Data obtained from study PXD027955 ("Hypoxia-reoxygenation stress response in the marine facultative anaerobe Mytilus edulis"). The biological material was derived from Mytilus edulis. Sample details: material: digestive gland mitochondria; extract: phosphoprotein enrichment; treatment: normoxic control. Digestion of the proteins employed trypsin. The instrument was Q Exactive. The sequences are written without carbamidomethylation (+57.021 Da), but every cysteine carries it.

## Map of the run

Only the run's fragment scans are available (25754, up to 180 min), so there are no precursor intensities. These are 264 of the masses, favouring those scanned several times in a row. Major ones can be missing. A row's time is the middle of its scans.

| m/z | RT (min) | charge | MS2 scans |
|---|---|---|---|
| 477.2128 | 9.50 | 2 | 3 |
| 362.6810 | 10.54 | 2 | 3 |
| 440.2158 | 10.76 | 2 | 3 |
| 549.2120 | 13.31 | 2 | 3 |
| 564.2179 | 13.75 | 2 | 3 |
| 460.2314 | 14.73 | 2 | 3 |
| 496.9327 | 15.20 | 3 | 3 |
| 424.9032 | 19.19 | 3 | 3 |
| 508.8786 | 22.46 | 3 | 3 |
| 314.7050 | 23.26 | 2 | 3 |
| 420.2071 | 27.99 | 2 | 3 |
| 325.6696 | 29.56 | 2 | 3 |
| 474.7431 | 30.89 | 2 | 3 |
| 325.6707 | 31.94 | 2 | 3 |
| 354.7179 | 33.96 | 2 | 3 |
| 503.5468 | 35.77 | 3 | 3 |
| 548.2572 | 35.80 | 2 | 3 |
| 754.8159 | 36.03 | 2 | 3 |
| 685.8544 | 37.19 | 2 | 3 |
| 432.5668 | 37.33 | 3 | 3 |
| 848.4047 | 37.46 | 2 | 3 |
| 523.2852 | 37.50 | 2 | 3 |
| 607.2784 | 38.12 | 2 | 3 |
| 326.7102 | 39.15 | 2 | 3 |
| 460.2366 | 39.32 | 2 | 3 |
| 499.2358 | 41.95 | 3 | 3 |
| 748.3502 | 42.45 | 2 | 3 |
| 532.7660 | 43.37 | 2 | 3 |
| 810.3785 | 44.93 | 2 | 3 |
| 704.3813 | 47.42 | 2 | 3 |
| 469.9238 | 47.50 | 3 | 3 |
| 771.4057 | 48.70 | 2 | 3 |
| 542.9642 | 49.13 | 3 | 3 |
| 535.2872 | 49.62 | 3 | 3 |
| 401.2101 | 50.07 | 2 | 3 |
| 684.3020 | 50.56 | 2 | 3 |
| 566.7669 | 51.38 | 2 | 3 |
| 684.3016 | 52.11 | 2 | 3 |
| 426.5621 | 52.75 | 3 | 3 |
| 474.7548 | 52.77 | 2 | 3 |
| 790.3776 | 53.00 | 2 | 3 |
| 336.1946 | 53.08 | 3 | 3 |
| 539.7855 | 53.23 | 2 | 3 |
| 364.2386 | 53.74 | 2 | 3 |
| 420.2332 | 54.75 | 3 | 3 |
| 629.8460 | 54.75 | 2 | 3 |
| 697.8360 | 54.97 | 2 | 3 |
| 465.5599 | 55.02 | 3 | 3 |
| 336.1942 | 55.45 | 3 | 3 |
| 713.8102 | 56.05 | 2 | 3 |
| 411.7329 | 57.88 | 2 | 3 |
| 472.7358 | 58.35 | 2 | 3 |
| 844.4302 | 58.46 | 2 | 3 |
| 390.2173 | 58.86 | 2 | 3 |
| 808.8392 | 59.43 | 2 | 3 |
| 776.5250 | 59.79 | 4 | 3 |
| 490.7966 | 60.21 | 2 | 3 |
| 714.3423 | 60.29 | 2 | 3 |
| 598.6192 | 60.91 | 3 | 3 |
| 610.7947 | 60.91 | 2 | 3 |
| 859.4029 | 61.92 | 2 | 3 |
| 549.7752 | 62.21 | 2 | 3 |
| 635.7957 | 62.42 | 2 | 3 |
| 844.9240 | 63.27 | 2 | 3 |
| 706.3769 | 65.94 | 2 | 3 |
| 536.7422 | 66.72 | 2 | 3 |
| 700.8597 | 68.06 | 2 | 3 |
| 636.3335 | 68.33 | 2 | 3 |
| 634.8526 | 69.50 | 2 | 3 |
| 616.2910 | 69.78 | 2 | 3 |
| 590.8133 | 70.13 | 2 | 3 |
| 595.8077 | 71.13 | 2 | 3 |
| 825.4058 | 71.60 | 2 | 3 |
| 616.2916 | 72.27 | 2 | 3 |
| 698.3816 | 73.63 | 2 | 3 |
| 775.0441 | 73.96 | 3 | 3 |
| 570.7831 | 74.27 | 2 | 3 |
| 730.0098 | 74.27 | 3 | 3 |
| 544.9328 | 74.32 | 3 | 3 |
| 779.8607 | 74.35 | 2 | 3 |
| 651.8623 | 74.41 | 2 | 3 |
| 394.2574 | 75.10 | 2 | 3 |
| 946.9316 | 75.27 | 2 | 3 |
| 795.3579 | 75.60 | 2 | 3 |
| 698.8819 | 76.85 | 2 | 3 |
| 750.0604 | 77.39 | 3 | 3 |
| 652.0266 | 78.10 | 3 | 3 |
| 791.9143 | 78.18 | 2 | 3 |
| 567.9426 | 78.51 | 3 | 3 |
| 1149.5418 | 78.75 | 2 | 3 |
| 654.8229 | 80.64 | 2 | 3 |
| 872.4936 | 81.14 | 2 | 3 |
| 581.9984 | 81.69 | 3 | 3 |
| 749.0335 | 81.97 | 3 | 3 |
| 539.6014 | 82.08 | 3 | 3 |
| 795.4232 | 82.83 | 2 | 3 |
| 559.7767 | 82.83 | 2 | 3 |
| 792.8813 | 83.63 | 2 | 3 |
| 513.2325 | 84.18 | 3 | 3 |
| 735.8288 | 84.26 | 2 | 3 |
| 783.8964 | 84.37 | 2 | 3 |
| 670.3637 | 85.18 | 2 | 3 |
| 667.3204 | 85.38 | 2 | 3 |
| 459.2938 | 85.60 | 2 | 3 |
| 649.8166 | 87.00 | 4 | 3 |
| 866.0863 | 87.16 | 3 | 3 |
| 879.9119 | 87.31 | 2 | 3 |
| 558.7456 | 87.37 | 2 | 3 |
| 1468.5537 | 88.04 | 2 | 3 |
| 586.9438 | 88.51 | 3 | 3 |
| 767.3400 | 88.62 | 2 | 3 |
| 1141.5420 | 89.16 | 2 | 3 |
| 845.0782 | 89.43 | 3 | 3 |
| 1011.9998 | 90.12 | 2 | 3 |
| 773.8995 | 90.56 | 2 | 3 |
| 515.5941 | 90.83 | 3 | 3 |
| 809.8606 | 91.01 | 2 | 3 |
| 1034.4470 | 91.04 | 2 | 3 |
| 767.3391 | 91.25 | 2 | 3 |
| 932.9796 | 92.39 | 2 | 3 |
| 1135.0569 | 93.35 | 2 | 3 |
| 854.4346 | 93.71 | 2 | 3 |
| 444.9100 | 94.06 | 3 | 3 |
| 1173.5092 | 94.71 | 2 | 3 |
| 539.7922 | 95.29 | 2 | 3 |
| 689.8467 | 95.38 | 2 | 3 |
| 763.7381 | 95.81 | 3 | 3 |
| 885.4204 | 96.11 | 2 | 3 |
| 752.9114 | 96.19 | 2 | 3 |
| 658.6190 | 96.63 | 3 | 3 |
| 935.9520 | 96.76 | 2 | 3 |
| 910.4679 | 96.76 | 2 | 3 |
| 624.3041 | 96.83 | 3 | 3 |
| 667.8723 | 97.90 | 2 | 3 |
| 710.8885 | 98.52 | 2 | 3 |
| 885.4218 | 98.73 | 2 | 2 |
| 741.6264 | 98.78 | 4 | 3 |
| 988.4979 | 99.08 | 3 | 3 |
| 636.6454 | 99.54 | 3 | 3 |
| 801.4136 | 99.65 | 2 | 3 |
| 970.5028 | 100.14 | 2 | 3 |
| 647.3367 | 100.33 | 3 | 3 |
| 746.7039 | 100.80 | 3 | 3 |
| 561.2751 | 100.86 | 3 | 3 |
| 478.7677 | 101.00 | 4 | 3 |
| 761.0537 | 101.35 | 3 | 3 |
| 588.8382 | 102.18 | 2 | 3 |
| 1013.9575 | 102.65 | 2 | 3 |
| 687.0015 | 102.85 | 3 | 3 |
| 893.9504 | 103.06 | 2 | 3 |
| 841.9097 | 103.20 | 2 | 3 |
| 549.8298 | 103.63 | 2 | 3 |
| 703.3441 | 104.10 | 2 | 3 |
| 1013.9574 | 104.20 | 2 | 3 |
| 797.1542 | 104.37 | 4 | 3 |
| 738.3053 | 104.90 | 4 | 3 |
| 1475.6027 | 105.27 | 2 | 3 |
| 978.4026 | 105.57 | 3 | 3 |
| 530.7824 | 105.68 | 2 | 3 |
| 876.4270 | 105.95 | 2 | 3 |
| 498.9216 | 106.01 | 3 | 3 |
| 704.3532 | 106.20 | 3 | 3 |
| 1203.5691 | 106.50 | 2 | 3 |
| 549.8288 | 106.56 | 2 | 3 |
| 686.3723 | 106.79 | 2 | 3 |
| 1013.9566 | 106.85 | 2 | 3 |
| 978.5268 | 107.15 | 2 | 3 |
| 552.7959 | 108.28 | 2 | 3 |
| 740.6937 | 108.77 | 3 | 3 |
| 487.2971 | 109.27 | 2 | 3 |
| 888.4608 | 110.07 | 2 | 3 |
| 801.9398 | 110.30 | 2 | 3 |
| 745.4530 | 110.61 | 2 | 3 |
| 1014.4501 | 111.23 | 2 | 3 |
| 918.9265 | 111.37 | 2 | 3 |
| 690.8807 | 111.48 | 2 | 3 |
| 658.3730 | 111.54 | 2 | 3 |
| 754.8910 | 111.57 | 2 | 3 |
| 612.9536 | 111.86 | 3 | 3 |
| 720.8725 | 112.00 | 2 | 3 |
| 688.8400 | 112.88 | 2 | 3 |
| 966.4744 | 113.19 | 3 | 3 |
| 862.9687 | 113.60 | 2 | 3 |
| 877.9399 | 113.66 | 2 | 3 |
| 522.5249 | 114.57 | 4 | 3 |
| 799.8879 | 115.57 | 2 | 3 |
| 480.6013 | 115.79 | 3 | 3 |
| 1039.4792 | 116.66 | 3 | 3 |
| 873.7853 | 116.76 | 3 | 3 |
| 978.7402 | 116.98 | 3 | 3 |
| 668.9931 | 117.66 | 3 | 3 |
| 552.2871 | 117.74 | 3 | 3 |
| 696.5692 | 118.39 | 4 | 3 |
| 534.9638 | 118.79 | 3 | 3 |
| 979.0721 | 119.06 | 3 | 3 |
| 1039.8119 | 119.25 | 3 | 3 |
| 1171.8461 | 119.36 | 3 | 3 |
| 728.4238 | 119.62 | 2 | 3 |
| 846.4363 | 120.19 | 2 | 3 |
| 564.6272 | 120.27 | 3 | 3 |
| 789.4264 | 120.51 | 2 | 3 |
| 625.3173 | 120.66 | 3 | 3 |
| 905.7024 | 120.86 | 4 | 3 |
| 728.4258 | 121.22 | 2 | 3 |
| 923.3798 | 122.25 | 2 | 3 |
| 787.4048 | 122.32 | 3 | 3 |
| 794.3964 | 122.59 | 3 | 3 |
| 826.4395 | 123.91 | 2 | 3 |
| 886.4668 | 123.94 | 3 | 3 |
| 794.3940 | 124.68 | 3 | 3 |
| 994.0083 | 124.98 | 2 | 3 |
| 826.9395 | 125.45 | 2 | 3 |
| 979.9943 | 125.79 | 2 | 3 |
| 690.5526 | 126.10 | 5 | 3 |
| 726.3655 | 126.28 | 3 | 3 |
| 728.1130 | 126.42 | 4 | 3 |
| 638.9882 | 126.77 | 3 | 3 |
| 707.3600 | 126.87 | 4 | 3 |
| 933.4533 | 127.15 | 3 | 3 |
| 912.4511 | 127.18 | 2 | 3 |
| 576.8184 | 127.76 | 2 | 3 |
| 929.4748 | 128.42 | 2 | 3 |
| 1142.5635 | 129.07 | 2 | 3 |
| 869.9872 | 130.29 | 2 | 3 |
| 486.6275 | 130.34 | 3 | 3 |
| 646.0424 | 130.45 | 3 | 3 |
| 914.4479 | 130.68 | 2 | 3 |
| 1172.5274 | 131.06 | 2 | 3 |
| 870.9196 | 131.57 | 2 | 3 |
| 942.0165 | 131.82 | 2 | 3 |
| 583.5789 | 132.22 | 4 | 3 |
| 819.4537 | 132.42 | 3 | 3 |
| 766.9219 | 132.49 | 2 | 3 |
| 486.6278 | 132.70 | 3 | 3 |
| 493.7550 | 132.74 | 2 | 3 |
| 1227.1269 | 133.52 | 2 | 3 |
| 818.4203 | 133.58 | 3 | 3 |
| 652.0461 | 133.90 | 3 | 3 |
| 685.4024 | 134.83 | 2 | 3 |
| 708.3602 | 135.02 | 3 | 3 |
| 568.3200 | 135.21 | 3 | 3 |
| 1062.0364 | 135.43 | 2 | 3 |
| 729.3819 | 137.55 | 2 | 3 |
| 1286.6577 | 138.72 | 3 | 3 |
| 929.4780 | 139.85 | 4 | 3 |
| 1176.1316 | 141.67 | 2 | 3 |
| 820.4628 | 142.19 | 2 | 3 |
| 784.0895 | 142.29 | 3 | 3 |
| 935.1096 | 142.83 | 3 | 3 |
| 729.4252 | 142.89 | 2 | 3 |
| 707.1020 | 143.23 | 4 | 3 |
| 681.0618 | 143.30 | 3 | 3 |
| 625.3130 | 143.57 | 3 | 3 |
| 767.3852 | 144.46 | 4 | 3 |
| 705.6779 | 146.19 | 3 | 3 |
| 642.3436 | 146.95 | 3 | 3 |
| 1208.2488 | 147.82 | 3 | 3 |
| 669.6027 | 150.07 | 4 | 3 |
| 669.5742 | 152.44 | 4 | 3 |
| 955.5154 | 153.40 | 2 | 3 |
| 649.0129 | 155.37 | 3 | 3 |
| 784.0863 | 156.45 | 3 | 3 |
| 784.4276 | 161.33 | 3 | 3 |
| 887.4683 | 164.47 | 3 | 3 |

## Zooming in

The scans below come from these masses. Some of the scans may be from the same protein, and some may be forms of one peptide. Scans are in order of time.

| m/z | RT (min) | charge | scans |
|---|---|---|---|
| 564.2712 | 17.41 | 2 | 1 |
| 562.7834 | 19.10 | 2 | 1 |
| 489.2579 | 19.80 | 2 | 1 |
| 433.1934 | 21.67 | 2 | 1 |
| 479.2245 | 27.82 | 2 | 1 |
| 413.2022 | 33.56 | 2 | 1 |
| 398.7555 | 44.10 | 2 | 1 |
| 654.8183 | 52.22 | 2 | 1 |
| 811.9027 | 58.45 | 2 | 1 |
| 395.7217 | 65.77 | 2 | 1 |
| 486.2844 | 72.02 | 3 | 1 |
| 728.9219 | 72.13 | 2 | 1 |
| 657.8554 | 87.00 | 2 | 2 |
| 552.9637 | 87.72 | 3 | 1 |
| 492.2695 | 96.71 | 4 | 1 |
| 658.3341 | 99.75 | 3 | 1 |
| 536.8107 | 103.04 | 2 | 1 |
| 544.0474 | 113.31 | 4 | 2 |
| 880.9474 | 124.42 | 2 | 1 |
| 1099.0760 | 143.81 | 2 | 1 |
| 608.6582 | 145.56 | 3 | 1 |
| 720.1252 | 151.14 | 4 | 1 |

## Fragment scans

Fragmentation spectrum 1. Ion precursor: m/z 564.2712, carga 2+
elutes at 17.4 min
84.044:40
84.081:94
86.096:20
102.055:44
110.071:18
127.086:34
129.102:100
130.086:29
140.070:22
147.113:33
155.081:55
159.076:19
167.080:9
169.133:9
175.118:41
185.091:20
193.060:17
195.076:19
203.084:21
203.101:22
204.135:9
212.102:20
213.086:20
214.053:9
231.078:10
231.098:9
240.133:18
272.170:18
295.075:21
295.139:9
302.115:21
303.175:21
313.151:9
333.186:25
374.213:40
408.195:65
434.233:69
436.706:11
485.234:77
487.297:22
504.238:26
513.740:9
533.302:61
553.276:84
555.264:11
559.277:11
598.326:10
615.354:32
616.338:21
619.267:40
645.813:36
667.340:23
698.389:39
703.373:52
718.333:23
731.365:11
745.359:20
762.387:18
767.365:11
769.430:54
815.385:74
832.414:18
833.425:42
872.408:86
Possible sequences: {"TGPGPVDNNEK": 0.99}
Ions assigned: Imm-E-H2O 84.044 | Imm-K-NH3 84.081 | Imm-E 102.055 | y1-H2O 129.102 | y1-NH3 130.086 | y1 147.113 | b2 159.076 | int. GPG 212.102 | b4-H2O 295.139 | b4 313.151 | y7 2+ 408.195 | y8 2+ 436.706 | y9 2+ 485.234 | y4 504.238 | y10 2+ 513.740 | p-H2O 2+ 555.264 | y5 619.267 | y6 718.333 | y7 815.385 | y8 872.408

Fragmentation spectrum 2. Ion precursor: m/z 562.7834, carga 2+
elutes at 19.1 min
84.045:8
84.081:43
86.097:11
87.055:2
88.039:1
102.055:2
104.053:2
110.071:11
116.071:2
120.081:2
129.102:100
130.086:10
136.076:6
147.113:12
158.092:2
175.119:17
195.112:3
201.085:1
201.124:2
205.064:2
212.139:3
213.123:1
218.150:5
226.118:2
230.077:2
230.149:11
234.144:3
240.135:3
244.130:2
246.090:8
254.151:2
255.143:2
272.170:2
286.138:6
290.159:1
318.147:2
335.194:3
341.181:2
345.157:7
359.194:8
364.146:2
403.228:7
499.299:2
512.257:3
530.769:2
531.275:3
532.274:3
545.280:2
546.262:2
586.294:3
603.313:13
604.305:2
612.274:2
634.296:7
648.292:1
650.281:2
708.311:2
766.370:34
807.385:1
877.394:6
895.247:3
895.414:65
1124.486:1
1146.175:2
Possible sequences: {"TKEYAEVER": 0.99}
Ions assigned: Imm-E-H2O 84.045 | Imm-K-NH3 84.081 | Imm-E 102.055 | Imm-Y 136.076 | y1-NH3 158.092 | y1 175.119 | b2-H2O 212.139 | b2-NH3 213.123 | b2 230.149 | b3-H2O 341.181 | b3 359.194 | y3 403.228 | y8 2+ 512.257 | y4 532.274 | y5 603.313 | y6 766.370 | y7 895.414

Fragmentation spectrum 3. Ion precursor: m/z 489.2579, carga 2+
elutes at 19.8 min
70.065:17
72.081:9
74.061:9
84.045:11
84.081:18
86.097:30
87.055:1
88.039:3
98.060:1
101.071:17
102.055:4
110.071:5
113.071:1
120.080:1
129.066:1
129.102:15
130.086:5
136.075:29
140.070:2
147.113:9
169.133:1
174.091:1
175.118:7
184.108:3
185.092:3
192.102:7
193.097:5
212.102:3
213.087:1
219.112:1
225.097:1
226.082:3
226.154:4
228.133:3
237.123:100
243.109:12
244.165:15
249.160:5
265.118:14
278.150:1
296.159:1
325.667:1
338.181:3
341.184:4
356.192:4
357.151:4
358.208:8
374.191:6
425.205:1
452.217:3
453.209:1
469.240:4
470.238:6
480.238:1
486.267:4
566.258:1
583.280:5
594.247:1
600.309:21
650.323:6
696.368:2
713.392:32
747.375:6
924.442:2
Possible sequences: {"TYINQNPK": 0.99}
Ions assigned: Imm-P 70.065 | a1 74.061 | Imm-Q-NH3 84.045 | Imm-K-NH3 84.081 | Imm-L/I 86.097 | Imm-N 87.055 | Imm-Q 101.071 | y1-H2O 129.102 | y1-NH3 130.086 | Imm-Y 136.075 | y1 147.113 | int. NP-CO 184.108 | int. NP 212.102 | y2-H2O 226.154 | int. IN 228.133 | a2 237.123 | int. NQ 243.109 | y2 244.165 | b2 265.118 | y3-NH3 341.184 | int. INQ 356.192 | int. NQN 357.151 | y3 358.208 | y4-NH3 469.240 | int. INQN 470.238 | y4 486.267 | y5-NH3 583.280 | y5 600.309 | y6-NH3 696.368 | y6 713.392

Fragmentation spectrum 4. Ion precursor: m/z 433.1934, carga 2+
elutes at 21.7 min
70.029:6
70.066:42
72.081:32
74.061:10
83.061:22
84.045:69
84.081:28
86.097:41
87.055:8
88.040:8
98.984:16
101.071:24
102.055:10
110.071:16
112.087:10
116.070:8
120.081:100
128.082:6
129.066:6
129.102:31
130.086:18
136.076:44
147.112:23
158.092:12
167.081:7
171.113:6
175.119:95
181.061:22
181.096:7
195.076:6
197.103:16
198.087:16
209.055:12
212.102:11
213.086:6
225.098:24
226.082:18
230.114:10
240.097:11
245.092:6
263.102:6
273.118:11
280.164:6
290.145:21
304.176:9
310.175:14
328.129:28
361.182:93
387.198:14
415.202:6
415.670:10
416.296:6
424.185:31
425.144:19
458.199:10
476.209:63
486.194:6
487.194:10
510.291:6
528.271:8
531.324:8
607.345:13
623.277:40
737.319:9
Possible sequences: {"QNFDADR": 0.99}
Ions assigned: Imm-Q-NH3 84.045 | Imm-N 87.055 | Imm-D 88.040 | a1 101.071 | Imm-R-NH3 112.087 | Imm-F 120.081 | y1-NH3 158.092 | y1 175.119 | b2-H2O 225.098 | b2-NH3 226.082 | int. FD 263.102 | y2-NH3 273.118 | y2 290.145 | y3 361.182 | p-H2O 2+ 424.185 | y4-H2O 458.199 | y4 476.209 | b4-H2O 487.194 | y5 623.277 | y6 737.319

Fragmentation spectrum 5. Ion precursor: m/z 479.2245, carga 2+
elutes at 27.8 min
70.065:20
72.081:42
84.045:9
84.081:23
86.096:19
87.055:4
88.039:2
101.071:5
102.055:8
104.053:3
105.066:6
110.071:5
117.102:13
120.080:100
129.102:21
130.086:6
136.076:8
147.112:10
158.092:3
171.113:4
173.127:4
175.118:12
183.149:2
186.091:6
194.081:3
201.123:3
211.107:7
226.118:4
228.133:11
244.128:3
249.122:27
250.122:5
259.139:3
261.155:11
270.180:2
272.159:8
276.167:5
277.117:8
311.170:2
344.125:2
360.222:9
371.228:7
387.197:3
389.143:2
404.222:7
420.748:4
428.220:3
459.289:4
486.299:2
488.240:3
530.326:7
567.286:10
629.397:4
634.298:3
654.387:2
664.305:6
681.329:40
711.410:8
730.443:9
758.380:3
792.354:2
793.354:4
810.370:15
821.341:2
Possible sequences: {"FENYQTR": 0.99}
Ions assigned: Imm-E-H2O 84.045 | Imm-N 87.055 | Imm-Q 101.071 | Imm-E 102.055 | Imm-F 120.080 | Imm-Y 136.076 | y1-NH3 158.092 | y1 175.118 | a2 249.122 | y2-NH3 259.139 | y2 276.167 | b2 277.117 | y3-NH3 387.197 | y3 404.222 | y4 567.286 | y5-NH3 664.305 | y5 681.329 | y6-H2O 792.354 | y6 810.370

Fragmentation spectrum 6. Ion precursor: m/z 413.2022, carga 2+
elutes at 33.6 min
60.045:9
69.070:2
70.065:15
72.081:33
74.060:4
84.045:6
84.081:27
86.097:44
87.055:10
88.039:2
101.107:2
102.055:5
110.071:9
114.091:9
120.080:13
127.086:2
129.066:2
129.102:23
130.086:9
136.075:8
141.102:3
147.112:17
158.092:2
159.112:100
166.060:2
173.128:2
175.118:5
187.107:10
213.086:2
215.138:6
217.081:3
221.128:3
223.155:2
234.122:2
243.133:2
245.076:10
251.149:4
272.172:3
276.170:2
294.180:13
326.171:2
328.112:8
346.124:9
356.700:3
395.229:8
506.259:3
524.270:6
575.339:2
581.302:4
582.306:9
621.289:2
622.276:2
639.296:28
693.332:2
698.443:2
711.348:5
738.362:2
Possible sequences: {"SVDETFK": 0.99}
Ions assigned: a1 60.045 | Imm-V 72.081 | Imm-T 74.060 | Imm-E-H2O 84.045 | Imm-K-NH3 84.081 | Imm-D 88.039 | Imm-K 101.107 | Imm-E 102.055 | Imm-F 120.080 | y1-H2O 129.102 | y1-NH3 130.086 | y1 147.112 | a2 159.112 | b2 187.107 | int. DE-CO 217.081 | int. DE 245.076 | y2-H2O 276.170 | y2 294.180 | int. DET-H2O 328.112 | int. DET 346.124 | y3 395.229 | y4-H2O 506.259 | y4 524.270 | y5-H2O 621.289 | y5 639.296 | y6 738.362

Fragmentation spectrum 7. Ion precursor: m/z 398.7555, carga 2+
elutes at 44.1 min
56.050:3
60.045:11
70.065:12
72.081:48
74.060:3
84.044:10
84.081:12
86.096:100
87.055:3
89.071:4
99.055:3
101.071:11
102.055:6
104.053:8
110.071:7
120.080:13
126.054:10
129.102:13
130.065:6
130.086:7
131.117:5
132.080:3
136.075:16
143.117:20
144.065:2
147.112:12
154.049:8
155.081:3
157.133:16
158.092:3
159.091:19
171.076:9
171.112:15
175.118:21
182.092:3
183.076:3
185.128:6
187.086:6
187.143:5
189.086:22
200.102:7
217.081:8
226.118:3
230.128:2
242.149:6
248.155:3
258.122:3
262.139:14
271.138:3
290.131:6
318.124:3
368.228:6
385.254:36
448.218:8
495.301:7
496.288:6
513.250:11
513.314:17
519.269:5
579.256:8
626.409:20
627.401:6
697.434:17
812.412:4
Possible sequences: {"VAIQPLR": 0.98}
Ions assigned: Imm-P 70.065 | Imm-V 72.081 | Imm-Q-NH3 84.044 | Imm-L/I 86.096 | Imm-Q 101.071 | a2 143.117 | int. AI-CO 157.133 | y1-NH3 158.092 | b2 171.112 | y1 175.118 | int. AI 185.128 | int. QP 226.118 | int. IQ 242.149 | y3-NH3 368.228 | y3 385.254 | y4-H2O 495.301 | y4-NH3 496.288 | y4 513.314 | y6 697.434

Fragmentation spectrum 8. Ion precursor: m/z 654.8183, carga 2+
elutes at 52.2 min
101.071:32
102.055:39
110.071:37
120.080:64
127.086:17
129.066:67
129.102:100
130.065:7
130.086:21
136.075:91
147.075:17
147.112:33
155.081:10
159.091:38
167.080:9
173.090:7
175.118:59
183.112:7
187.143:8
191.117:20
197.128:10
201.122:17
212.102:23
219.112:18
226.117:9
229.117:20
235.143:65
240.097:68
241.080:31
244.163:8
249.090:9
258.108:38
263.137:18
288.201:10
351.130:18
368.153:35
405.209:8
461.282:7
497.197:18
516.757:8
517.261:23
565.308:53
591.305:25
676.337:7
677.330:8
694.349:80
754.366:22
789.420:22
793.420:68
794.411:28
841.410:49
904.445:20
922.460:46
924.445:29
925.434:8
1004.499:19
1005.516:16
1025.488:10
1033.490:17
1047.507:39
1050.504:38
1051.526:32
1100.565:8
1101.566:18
Possible sequences: {"EQQEVEYNIR via the M+1 peak": 0.99}
Ions assigned: Imm-Q 101.071 | a1 102.055 | Imm-Y 136.075 | y1 175.118 | int. EV-CO 201.122 | int. EV 229.117 | b2-H2O 240.097 | b2-NH3 241.080 | b2 258.108 | y2 288.201 | b3-H2O 368.153 | b4-H2O 497.197 | y8-H2O 2+ 516.757 | y8-H2O 2+ 13C 517.261 | y4 565.308 | y5-H2O 676.337 | y5-NH3 677.330 | y5 694.349 | y6 793.420 | y7-H2O 904.445 | y7 922.460 | y8-NH3 1033.490

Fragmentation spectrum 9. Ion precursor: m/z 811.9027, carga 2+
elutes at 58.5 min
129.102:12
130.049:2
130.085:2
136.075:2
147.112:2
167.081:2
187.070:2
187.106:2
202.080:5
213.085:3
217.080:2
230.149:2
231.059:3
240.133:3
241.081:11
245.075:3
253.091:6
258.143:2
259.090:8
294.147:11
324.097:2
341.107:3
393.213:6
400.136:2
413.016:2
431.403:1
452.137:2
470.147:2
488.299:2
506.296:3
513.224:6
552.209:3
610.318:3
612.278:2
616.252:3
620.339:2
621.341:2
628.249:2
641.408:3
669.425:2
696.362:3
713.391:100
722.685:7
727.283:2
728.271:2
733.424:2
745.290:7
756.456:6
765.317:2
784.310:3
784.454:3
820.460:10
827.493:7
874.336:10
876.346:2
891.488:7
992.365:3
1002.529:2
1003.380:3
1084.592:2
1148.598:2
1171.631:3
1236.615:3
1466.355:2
Possible sequences: {"VSNSSEQASLNLVM[Oxidation]K": 0.99}
Ions assigned: y1-H2O 129.102 | y1-NH3 130.085 | y1 147.112 | b2 187.106 | y2-CH4SO 230.149 | y2 294.147 | y3 393.213 | y4 506.296 | y5 620.339 | y6-CH4SO 669.425 | y6 733.424 | y7-CH4SO 756.456 | y7 820.460 | y8-CH4SO 827.493 | y8 891.488 | y9-NH3 1002.529 | y10-CH4SO 1084.592 | y10 1148.598 | y11-CH4SO 1171.631

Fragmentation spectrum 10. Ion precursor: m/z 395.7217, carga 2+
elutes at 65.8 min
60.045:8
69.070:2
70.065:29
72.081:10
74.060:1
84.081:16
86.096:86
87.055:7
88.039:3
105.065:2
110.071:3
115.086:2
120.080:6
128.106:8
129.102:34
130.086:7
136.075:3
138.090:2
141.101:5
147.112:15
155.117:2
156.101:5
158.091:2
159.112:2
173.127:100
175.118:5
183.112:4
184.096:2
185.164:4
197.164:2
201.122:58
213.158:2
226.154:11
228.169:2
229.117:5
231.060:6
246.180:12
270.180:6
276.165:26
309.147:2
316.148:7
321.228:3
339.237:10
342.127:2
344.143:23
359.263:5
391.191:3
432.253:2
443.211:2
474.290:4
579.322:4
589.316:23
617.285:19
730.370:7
Possible sequences: {"SIDDLVK via the M+1 peak": 0.95}
Ions assigned: a1 60.045 | Imm-V 72.081 | Imm-K-NH3 84.081 | Imm-L/I 86.096 | Imm-D 88.039 | y1-H2O 129.102 | y1-NH3 130.086 | y1 147.112 | a2 173.127 | b2-H2O 183.112 | int. LV-CO 185.164 | b2 201.122 | int. LV 213.158 | y2-H2O 228.169 | int. ID 229.117 | int. DD 231.060 | y2 246.180 | b3 316.148 | int. IDD 344.143 | y3 359.263 | int. DDLV 443.211 | y4 474.290 | y5 589.316

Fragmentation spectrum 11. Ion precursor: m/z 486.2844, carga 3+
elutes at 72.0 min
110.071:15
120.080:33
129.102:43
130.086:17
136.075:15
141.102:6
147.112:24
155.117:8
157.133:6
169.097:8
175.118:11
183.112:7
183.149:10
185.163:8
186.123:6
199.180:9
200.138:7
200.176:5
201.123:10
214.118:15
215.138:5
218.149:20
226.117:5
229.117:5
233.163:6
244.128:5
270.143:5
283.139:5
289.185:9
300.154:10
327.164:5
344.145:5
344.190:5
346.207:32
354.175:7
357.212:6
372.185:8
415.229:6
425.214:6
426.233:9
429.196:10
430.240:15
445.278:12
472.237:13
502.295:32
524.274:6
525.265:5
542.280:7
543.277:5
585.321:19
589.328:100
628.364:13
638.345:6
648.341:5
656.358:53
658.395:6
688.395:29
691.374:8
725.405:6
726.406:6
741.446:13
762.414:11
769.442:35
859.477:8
Possible sequences: {"KVEDLALVSGVGAAK": 0.99}
Ions assigned: y1-H2O 129.102 | y1-NH3 130.086 | y1 147.112 | y2-H2O 200.138 | a2 200.176 | y2-NH3 201.123 | int. GVG 214.118 | y2 218.149 | int. VSG-H2O 226.117 | int. VE 229.117 | int. VSG 244.128 | y3 289.185 | int. DLA 300.154 | int. VED 344.145 | y4 346.207 | b3 357.212 | int. EDLA 429.196 | y5 445.278 | b4 472.237 | y6 502.295 | b5 585.321 | y7 589.328 | a6 628.364 | b6-H2O 638.345 | b6 656.358 | y8 688.395 | a7 741.446 | b7 769.442

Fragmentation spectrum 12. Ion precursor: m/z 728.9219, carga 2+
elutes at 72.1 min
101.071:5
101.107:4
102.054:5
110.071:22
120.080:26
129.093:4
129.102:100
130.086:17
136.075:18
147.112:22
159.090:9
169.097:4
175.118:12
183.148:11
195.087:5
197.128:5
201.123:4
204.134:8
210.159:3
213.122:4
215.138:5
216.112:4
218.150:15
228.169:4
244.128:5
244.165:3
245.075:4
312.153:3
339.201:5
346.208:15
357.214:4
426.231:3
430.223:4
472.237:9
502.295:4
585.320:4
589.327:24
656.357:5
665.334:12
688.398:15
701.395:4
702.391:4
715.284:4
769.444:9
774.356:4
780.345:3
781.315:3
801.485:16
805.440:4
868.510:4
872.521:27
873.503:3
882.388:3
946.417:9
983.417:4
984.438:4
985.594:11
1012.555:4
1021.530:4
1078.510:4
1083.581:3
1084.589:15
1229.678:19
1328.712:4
The same neutral mass as scan 11, at another charge and at about the same time. Recurring here: scan 11's b6, b7, y1, y2, y4, y6, y7 and y8.
Possible sequences: {"KVEDLALVSGVGAAK": 0.99}
Ions assigned: a1 101.107 | Imm-E 102.054 | y1-H2O 129.102 | y1-NH3 130.086 | y1 147.112 | y2-NH3 201.123 | b2-H2O 210.159 | y2 218.150 | b2 228.169 | int. VSG 244.128 | int. ED 245.075 | b3-H2O 339.201 | y4 346.208 | b3 357.214 | b4 472.237 | y6 502.295 | b5 585.320 | y7 589.327 | b6 656.357 | y8 688.398 | b7 769.444 | y9 801.485 | b8 868.510 | y10 872.521 | y11 985.594 | b10 1012.555 | y13 1229.678

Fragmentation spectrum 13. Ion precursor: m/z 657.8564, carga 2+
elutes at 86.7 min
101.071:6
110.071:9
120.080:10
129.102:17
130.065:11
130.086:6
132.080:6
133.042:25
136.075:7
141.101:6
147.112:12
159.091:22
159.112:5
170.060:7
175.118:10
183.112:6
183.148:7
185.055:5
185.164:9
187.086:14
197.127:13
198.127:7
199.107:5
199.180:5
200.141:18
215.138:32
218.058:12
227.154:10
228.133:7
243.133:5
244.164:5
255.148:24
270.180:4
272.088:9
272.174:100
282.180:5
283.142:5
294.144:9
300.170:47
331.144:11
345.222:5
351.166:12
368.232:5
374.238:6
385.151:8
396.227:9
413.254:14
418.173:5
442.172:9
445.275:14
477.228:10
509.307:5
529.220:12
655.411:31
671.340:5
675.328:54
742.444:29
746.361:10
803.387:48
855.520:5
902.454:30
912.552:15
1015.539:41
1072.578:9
Possible sequences: {"EICGLSPIANIK": 0.99}
Ions assigned: y1-H2O 129.102 | y1-NH3 130.086 | Imm-C(cam) 133.042 | y1 147.112 | a2 215.138 | b2 243.133 | y3 374.238 | b3-H2O 385.151 | b4-H2O 442.172 | y4 445.275 | y6 655.411 | y7 742.444 | y8 855.520 | y9 912.552 | y10 1072.578

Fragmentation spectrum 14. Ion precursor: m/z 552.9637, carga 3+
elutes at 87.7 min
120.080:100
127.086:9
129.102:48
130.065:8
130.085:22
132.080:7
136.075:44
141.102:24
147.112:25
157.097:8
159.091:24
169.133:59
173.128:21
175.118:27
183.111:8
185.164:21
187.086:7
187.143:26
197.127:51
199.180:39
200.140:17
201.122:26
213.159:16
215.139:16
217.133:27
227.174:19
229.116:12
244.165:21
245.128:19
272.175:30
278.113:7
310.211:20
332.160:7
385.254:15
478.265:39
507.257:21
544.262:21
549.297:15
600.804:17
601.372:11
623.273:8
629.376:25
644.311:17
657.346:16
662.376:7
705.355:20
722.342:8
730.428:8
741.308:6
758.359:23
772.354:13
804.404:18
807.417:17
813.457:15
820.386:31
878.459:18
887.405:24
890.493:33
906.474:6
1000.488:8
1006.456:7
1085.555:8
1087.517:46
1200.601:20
Possible sequences: {"FPVILSIENHCSIK": 0.99}
Ions assigned: Imm-F 120.080 | y1-H2O 129.102 | y1-NH3 130.085 | y1 147.112 | a2 217.133 | b2 245.128 | int. PVI 310.211 | y4 507.257 | y9 2+ 544.262 | y10 2+ 600.804 | y5 644.311 | y11 2+ 657.346 | y6 758.359 | y7 887.405 | y8 1000.488 | y9 1087.517 | y10 1200.601

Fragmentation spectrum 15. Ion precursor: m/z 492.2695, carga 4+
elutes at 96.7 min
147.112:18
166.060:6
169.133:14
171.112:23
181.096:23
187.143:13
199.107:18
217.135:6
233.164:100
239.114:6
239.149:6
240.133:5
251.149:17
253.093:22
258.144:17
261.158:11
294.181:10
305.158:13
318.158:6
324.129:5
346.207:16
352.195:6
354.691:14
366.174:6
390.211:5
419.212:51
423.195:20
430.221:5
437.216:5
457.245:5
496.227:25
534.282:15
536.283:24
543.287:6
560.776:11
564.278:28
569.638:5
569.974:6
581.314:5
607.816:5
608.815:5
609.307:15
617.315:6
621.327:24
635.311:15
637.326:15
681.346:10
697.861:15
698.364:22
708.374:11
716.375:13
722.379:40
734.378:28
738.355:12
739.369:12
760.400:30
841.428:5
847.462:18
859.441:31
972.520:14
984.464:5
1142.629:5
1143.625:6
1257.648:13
Possible sequences: {"LFPTIHDAVLHTFQAQK": 0.99}
Ions assigned: y1 147.112 | a2 233.164 | y2-NH3 258.144 | b2 261.158 | int. HDA 324.129 | y3 346.207 | int. TIH 352.195 | int. IHD 366.174 | int. HDAV 423.195 | y7 2+ 430.221 | int. PTIHD 564.278 | y5 621.327 | int. PTIHDA 635.311 | y12 2+ 697.861 | y12 2+ 13C 698.364 | y6 722.379 | y7-H2O 841.428 | y7 859.441 | y8 972.520 | y10 1142.629 | y10 13C 1143.625 | y11 1257.648

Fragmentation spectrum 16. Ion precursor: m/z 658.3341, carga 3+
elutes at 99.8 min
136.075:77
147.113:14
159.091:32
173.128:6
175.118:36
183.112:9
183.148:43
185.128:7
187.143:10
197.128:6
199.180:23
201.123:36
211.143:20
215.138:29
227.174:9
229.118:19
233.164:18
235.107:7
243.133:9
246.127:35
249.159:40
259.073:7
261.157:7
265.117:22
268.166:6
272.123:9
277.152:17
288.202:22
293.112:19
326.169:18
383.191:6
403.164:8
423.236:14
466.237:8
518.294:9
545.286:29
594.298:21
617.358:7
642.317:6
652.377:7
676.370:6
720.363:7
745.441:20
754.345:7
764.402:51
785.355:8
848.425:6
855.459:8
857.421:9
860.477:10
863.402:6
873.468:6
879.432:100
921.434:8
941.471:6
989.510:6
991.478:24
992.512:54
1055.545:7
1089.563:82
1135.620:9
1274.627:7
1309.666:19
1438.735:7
Possible sequences: {"LYAWESSFQDKVTEIR via the M+1 peak": 0.99}
Ions assigned: Imm-Y 136.075 | Imm-W 159.091 | y1 175.118 | a2 249.159 | b2 277.152 | y2 288.202 | y4 518.294 | y5 617.358 | y14 2+ 848.425 | y7 860.477 | y15-NH3 2+ 921.434 | y9 1135.620 | y11 1309.666 | y12 1438.735

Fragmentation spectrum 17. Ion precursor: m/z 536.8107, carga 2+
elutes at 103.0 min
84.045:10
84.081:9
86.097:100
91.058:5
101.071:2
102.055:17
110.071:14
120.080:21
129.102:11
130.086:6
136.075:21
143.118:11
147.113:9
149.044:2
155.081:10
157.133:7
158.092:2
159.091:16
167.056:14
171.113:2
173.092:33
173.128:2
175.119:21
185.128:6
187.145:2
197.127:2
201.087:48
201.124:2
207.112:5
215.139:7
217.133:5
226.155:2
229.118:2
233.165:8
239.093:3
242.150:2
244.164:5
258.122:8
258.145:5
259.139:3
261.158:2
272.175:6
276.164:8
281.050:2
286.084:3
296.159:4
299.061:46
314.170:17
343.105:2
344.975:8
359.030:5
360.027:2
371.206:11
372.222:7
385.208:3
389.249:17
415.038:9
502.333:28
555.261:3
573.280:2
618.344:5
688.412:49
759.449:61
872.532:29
Possible sequences: {"AEIAWILTR": 0.99}
Ions assigned: Imm-E-H2O 84.045 | Imm-L/I 86.097 | Imm-E 102.055 | int. IA-CO 157.133 | y1-NH3 158.092 | Imm-W 159.091 | a2 173.092 | y1 175.119 | int. IA 185.128 | int. LT-CO 187.145 | int. LT-H2O 197.127 | b2 201.087 | int. LT 215.139 | int. AW 258.122 | y2-NH3 259.139 | y2 276.164 | b3-H2O 296.159 | b3 314.170 | int. IAW 371.206 | y3-NH3 372.222 | b4 385.208 | y3 389.249 | y4 502.333 | y5 688.412 | y6 759.449 | y7 872.532

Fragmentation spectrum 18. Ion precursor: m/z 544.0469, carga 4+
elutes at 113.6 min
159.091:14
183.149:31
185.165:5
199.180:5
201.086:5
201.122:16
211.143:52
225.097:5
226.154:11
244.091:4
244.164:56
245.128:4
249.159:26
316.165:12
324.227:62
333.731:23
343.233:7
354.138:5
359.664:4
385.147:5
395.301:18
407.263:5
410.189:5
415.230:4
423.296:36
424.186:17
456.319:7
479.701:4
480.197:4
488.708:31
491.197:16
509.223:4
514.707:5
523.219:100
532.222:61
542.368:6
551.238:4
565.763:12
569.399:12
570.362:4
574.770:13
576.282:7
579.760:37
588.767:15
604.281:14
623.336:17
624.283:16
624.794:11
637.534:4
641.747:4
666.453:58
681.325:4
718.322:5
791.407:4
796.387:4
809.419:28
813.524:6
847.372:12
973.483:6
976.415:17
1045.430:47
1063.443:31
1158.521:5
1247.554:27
Possible sequences: {"SHEHINEESLALFPLLVPK": 0.99}
Ions assigned: int. PL-CO 183.149 | int. SL 201.122 | int. PL 211.143 | b2 225.097 | y2-H2O 226.154 | int. NE 244.091 | y2 244.164 | int. FP 245.128 | int. PLL 324.227 | y6 2+ 333.731 | y3 343.233 | b3 354.138 | b6 2+ 359.664 | y7 2+ 407.263 | int. PLLV 423.296 | b7 2+ 424.186 | y4 456.319 | b8-H2O 2+ 479.701 | b8-NH3 2+ 480.197 | b8 2+ 488.708 | b4 491.197 | b9-H2O 2+ 523.219 | b9 2+ 532.222 | y5 569.399 | a5 576.282 | b10-H2O 2+ 579.760 | b10 2+ 588.767 | b5 604.281 | b11 2+ 624.283 | y6 666.453 | b6 718.322 | y7 813.524 | b7 847.372 | b8 976.415 | b9-H2O 1045.430 | b9 1063.443 | b10-H2O 1158.521 | b11 1247.554

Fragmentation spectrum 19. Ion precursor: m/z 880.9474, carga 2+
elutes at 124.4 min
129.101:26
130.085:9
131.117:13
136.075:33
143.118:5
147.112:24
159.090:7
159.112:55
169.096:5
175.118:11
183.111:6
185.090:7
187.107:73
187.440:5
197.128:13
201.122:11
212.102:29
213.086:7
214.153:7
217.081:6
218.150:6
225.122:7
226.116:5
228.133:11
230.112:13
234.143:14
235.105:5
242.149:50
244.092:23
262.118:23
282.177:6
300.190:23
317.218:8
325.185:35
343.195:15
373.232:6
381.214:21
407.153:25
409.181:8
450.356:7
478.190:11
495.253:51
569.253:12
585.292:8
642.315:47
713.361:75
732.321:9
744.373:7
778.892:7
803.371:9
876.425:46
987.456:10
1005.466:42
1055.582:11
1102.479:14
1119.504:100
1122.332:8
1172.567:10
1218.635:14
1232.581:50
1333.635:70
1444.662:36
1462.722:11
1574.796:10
Possible sequences: {"SVIQTINEYAFNFSK": 0.99}
Ions assigned: y1-H2O 129.101 | y1-NH3 130.085 | Imm-Y 136.075 | y1 147.112 | a2 159.112 | b2-H2O 169.096 | b2 187.107 | int. QT-H2O 212.102 | int. IQ-CO 214.153 | int. IN 228.133 | int. QT 230.112 | y2 234.143 | int. YA 235.105 | int. IQ 242.149 | int. NE 244.092 | int. FN 262.118 | b3-H2O 282.177 | b3 300.190 | int. IQT-H2O 325.185 | int. IQT 343.195 | y3 381.214 | int. NEY 407.153 | int. NEYA 478.190 | y4 495.253 | y5 642.315 | y6 713.361 | y13-H2O 2+ 778.892 | y7 876.425 | y8-H2O 987.456 | y8 1005.466 | y9-NH3 1102.479 | y9 1119.504 | y10 1232.581 | y11 1333.635 | y12-NH3 1444.662 | y13 1574.796

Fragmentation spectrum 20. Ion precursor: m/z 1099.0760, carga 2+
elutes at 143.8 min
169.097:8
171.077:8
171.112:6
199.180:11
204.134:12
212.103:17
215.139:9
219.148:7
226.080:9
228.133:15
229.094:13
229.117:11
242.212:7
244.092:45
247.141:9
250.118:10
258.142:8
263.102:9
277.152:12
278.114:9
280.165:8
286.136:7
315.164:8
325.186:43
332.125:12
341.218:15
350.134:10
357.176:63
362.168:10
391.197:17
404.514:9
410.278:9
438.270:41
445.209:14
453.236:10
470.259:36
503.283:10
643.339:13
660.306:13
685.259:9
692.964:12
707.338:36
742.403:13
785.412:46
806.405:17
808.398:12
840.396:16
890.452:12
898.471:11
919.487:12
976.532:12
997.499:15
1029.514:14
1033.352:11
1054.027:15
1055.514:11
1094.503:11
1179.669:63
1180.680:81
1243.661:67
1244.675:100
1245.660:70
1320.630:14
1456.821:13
Possible sequences: unknown

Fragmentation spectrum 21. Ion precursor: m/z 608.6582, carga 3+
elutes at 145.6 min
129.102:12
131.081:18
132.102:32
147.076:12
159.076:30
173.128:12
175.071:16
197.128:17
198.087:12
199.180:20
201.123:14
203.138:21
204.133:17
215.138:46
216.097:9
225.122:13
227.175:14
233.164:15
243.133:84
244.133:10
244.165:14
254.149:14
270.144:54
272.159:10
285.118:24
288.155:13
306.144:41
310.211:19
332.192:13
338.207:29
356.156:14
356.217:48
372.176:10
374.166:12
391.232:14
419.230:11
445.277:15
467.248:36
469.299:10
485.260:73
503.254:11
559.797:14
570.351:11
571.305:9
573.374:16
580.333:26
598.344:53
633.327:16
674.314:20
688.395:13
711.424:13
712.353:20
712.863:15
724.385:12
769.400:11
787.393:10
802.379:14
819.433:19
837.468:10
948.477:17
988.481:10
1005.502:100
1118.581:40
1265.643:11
Possible sequences: {"SSLISAFLGEMDKLQGK": 0.99}
Ions assigned: y1-H2O 129.102 | a2 147.076 | b2 175.071 | y2 204.133 | int. ISA-H2O 254.149 | b3-H2O 270.144 | int. ISA 272.159 | b3 288.155 | int. SAF 306.144 | y3 332.192 | int. ISAF 419.230 | y4 445.277 | y9 2+ 503.254 | y10 2+ 559.797 | y5 573.374 | y11 2+ 633.327 | y6 688.395 | y13 2+ 712.353 | y7 819.433 | y8 948.477 | y9-NH3 988.481 | y9 1005.502 | y10 1118.581 | y11 1265.643

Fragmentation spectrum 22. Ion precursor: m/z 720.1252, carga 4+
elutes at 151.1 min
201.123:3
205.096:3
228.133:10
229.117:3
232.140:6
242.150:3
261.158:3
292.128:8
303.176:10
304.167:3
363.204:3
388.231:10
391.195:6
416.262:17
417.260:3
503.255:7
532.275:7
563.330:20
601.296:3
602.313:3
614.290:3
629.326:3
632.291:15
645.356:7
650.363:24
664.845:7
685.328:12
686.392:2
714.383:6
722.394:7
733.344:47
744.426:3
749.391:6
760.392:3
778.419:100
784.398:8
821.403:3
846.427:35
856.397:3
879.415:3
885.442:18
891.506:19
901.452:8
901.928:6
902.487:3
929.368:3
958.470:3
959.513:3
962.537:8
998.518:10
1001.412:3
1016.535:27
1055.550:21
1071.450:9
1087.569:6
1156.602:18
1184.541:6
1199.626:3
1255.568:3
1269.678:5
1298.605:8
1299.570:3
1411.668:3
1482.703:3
Possible sequences: {"VAGYLNLAADAAHNFTDGLAIGASFLAGR via the M+1 peak": 0.90}
Ions assigned: b3 228.133 | y2 232.140 | int. GLA 242.150 | int. AGY 292.128 | y3 303.176 | a4 363.204 | b4 391.195 | y4 416.262 | y5 563.330 | b6-NH3 601.296 | y6 650.363 | b7-NH3 714.383 | y8 778.419 | y9 891.506 | y10 962.537

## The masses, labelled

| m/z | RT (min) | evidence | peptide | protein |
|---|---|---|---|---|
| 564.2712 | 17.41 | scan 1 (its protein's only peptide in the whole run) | TGPGPVDNNEK | Uncharacterized protein (A0A8S3UCC4) (rests on one peptide) |
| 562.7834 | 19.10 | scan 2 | TKEYAEVER | ABC-type glutathione-S-conjugate transporter (A0A8S3PYI9) |
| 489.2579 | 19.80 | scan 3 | TYINQNPK | STAS domain-containing protein (A0A8S3RGW0) |
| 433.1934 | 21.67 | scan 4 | QNFDADR | Apolipoprotein D (A0A8S3SRF1) |
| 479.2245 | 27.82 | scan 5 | FENYQTR | ABC-type glutathione-S-conjugate transporter (A0A8S3PYI9) |
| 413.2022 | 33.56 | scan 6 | SVDETFK | Phosphoinositide phospholipase C (A0A8S3VD46) |
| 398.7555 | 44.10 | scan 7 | VAIQPLR | Phosphoinositide phospholipase C (A0A8S3VD46) |
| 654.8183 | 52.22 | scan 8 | EQQEVEYNIR via the M+1 peak | STAS domain-containing protein (A0A8S3RGW0) |
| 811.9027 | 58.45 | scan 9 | VSNSSEQASLNLVM[Oxidation]K | Phosphoinositide phospholipase C (A0A8S3VD46) |
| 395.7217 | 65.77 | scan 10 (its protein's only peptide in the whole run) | SIDDLVK via the M+1 peak | Endonuclease/exonuclease/phosphatase family domain-containing protein 1 (A0A8S3QGN7) (rests on one peptide) |
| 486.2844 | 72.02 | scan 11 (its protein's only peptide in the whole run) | KVEDLALVSGVGAAK | Endonuclease/exonuclease/phosphatase family domain-containing protein 1 (A0A8S3QGN7) (rests on one peptide) |
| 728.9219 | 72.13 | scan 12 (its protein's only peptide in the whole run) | KVEDLALVSGVGAAK | Endonuclease/exonuclease/phosphatase family domain-containing protein 1 (A0A8S3QGN7) (rests on one peptide) |
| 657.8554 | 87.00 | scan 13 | EICGLSPIANIK | Phosphoinositide phospholipase C (A0A8S3VD46) |
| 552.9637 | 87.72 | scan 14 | FPVILSIENHCSIK | Phosphoinositide phospholipase C (A0A8S3VD46) |
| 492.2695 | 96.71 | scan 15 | LFPTIHDAVLHTFQAQK | STAS domain-containing protein (A0A8S3RGW0) |
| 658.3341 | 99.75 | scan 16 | LYAWESSFQDKVTEIR via the M+1 peak | ABC-type glutathione-S-conjugate transporter (A0A8S3PYI9) |
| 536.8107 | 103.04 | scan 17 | AEIAWILTR | Apolipoprotein D (A0A8S3SRF1) |
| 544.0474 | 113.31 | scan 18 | SHEHINEESLALFPLLVPK | NADH dehydrogenase [ubiquinone] 1 alpha subcomplex assembly factor 3 (A0A8S3T0F1) |
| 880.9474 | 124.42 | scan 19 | SVIQTINEYAFNFSK | Phosphoinositide phospholipase C (A0A8S3VD46) |
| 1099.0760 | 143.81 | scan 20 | unknown | - |
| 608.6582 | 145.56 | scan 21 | SSLISAFLGEMDKLQGK | ABC-type glutathione-S-conjugate transporter (A0A8S3PYI9) |
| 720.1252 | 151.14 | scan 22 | VAGYLNLAADAAHNFTDGLAIGASFLAGR via the M+1 peak | SLC39A7 (A0A8S3R576) |

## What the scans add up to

- Scans 2, 5, 16 and 21: 4 peptides of ABC-type glutathione-S-conjugate transporter (MEDL_3617, A0A8S3PYI9). These scans cover residues 166-181, 330-346, 912-920 and 943-949 of its 1181 residues.
- Scans 3, 8 and 15: 3 peptides of STAS domain-containing protein (MEDL_20594, A0A8S3RGW0). These scans cover residues 372-379, 680-689 and 781-797 of its 842 residues.
- Scans 4 and 17: 2 peptides of Apolipoprotein D (MEDL_36744, A0A8S3SRF1). These scans cover residues 35-41 and 143-151 of its 192 residues.
- Scans 6, 7, 9, 13, 14 and 19: 6 peptides of Phosphoinositide phospholipase C (MEDL_67255, A0A8S3VD46). These scans cover residues 226-254, 642-655, 673-684 and 694-708 of its 981 residues.
- Scans 10, 11 and 12: 2 peptides of Endonuclease/exonuclease/phosphatase family domain-containing protein 1 (MEDL_10764, A0A8S3QGN7). These scans cover residues 82-96 and 184-190 of its 786 residues.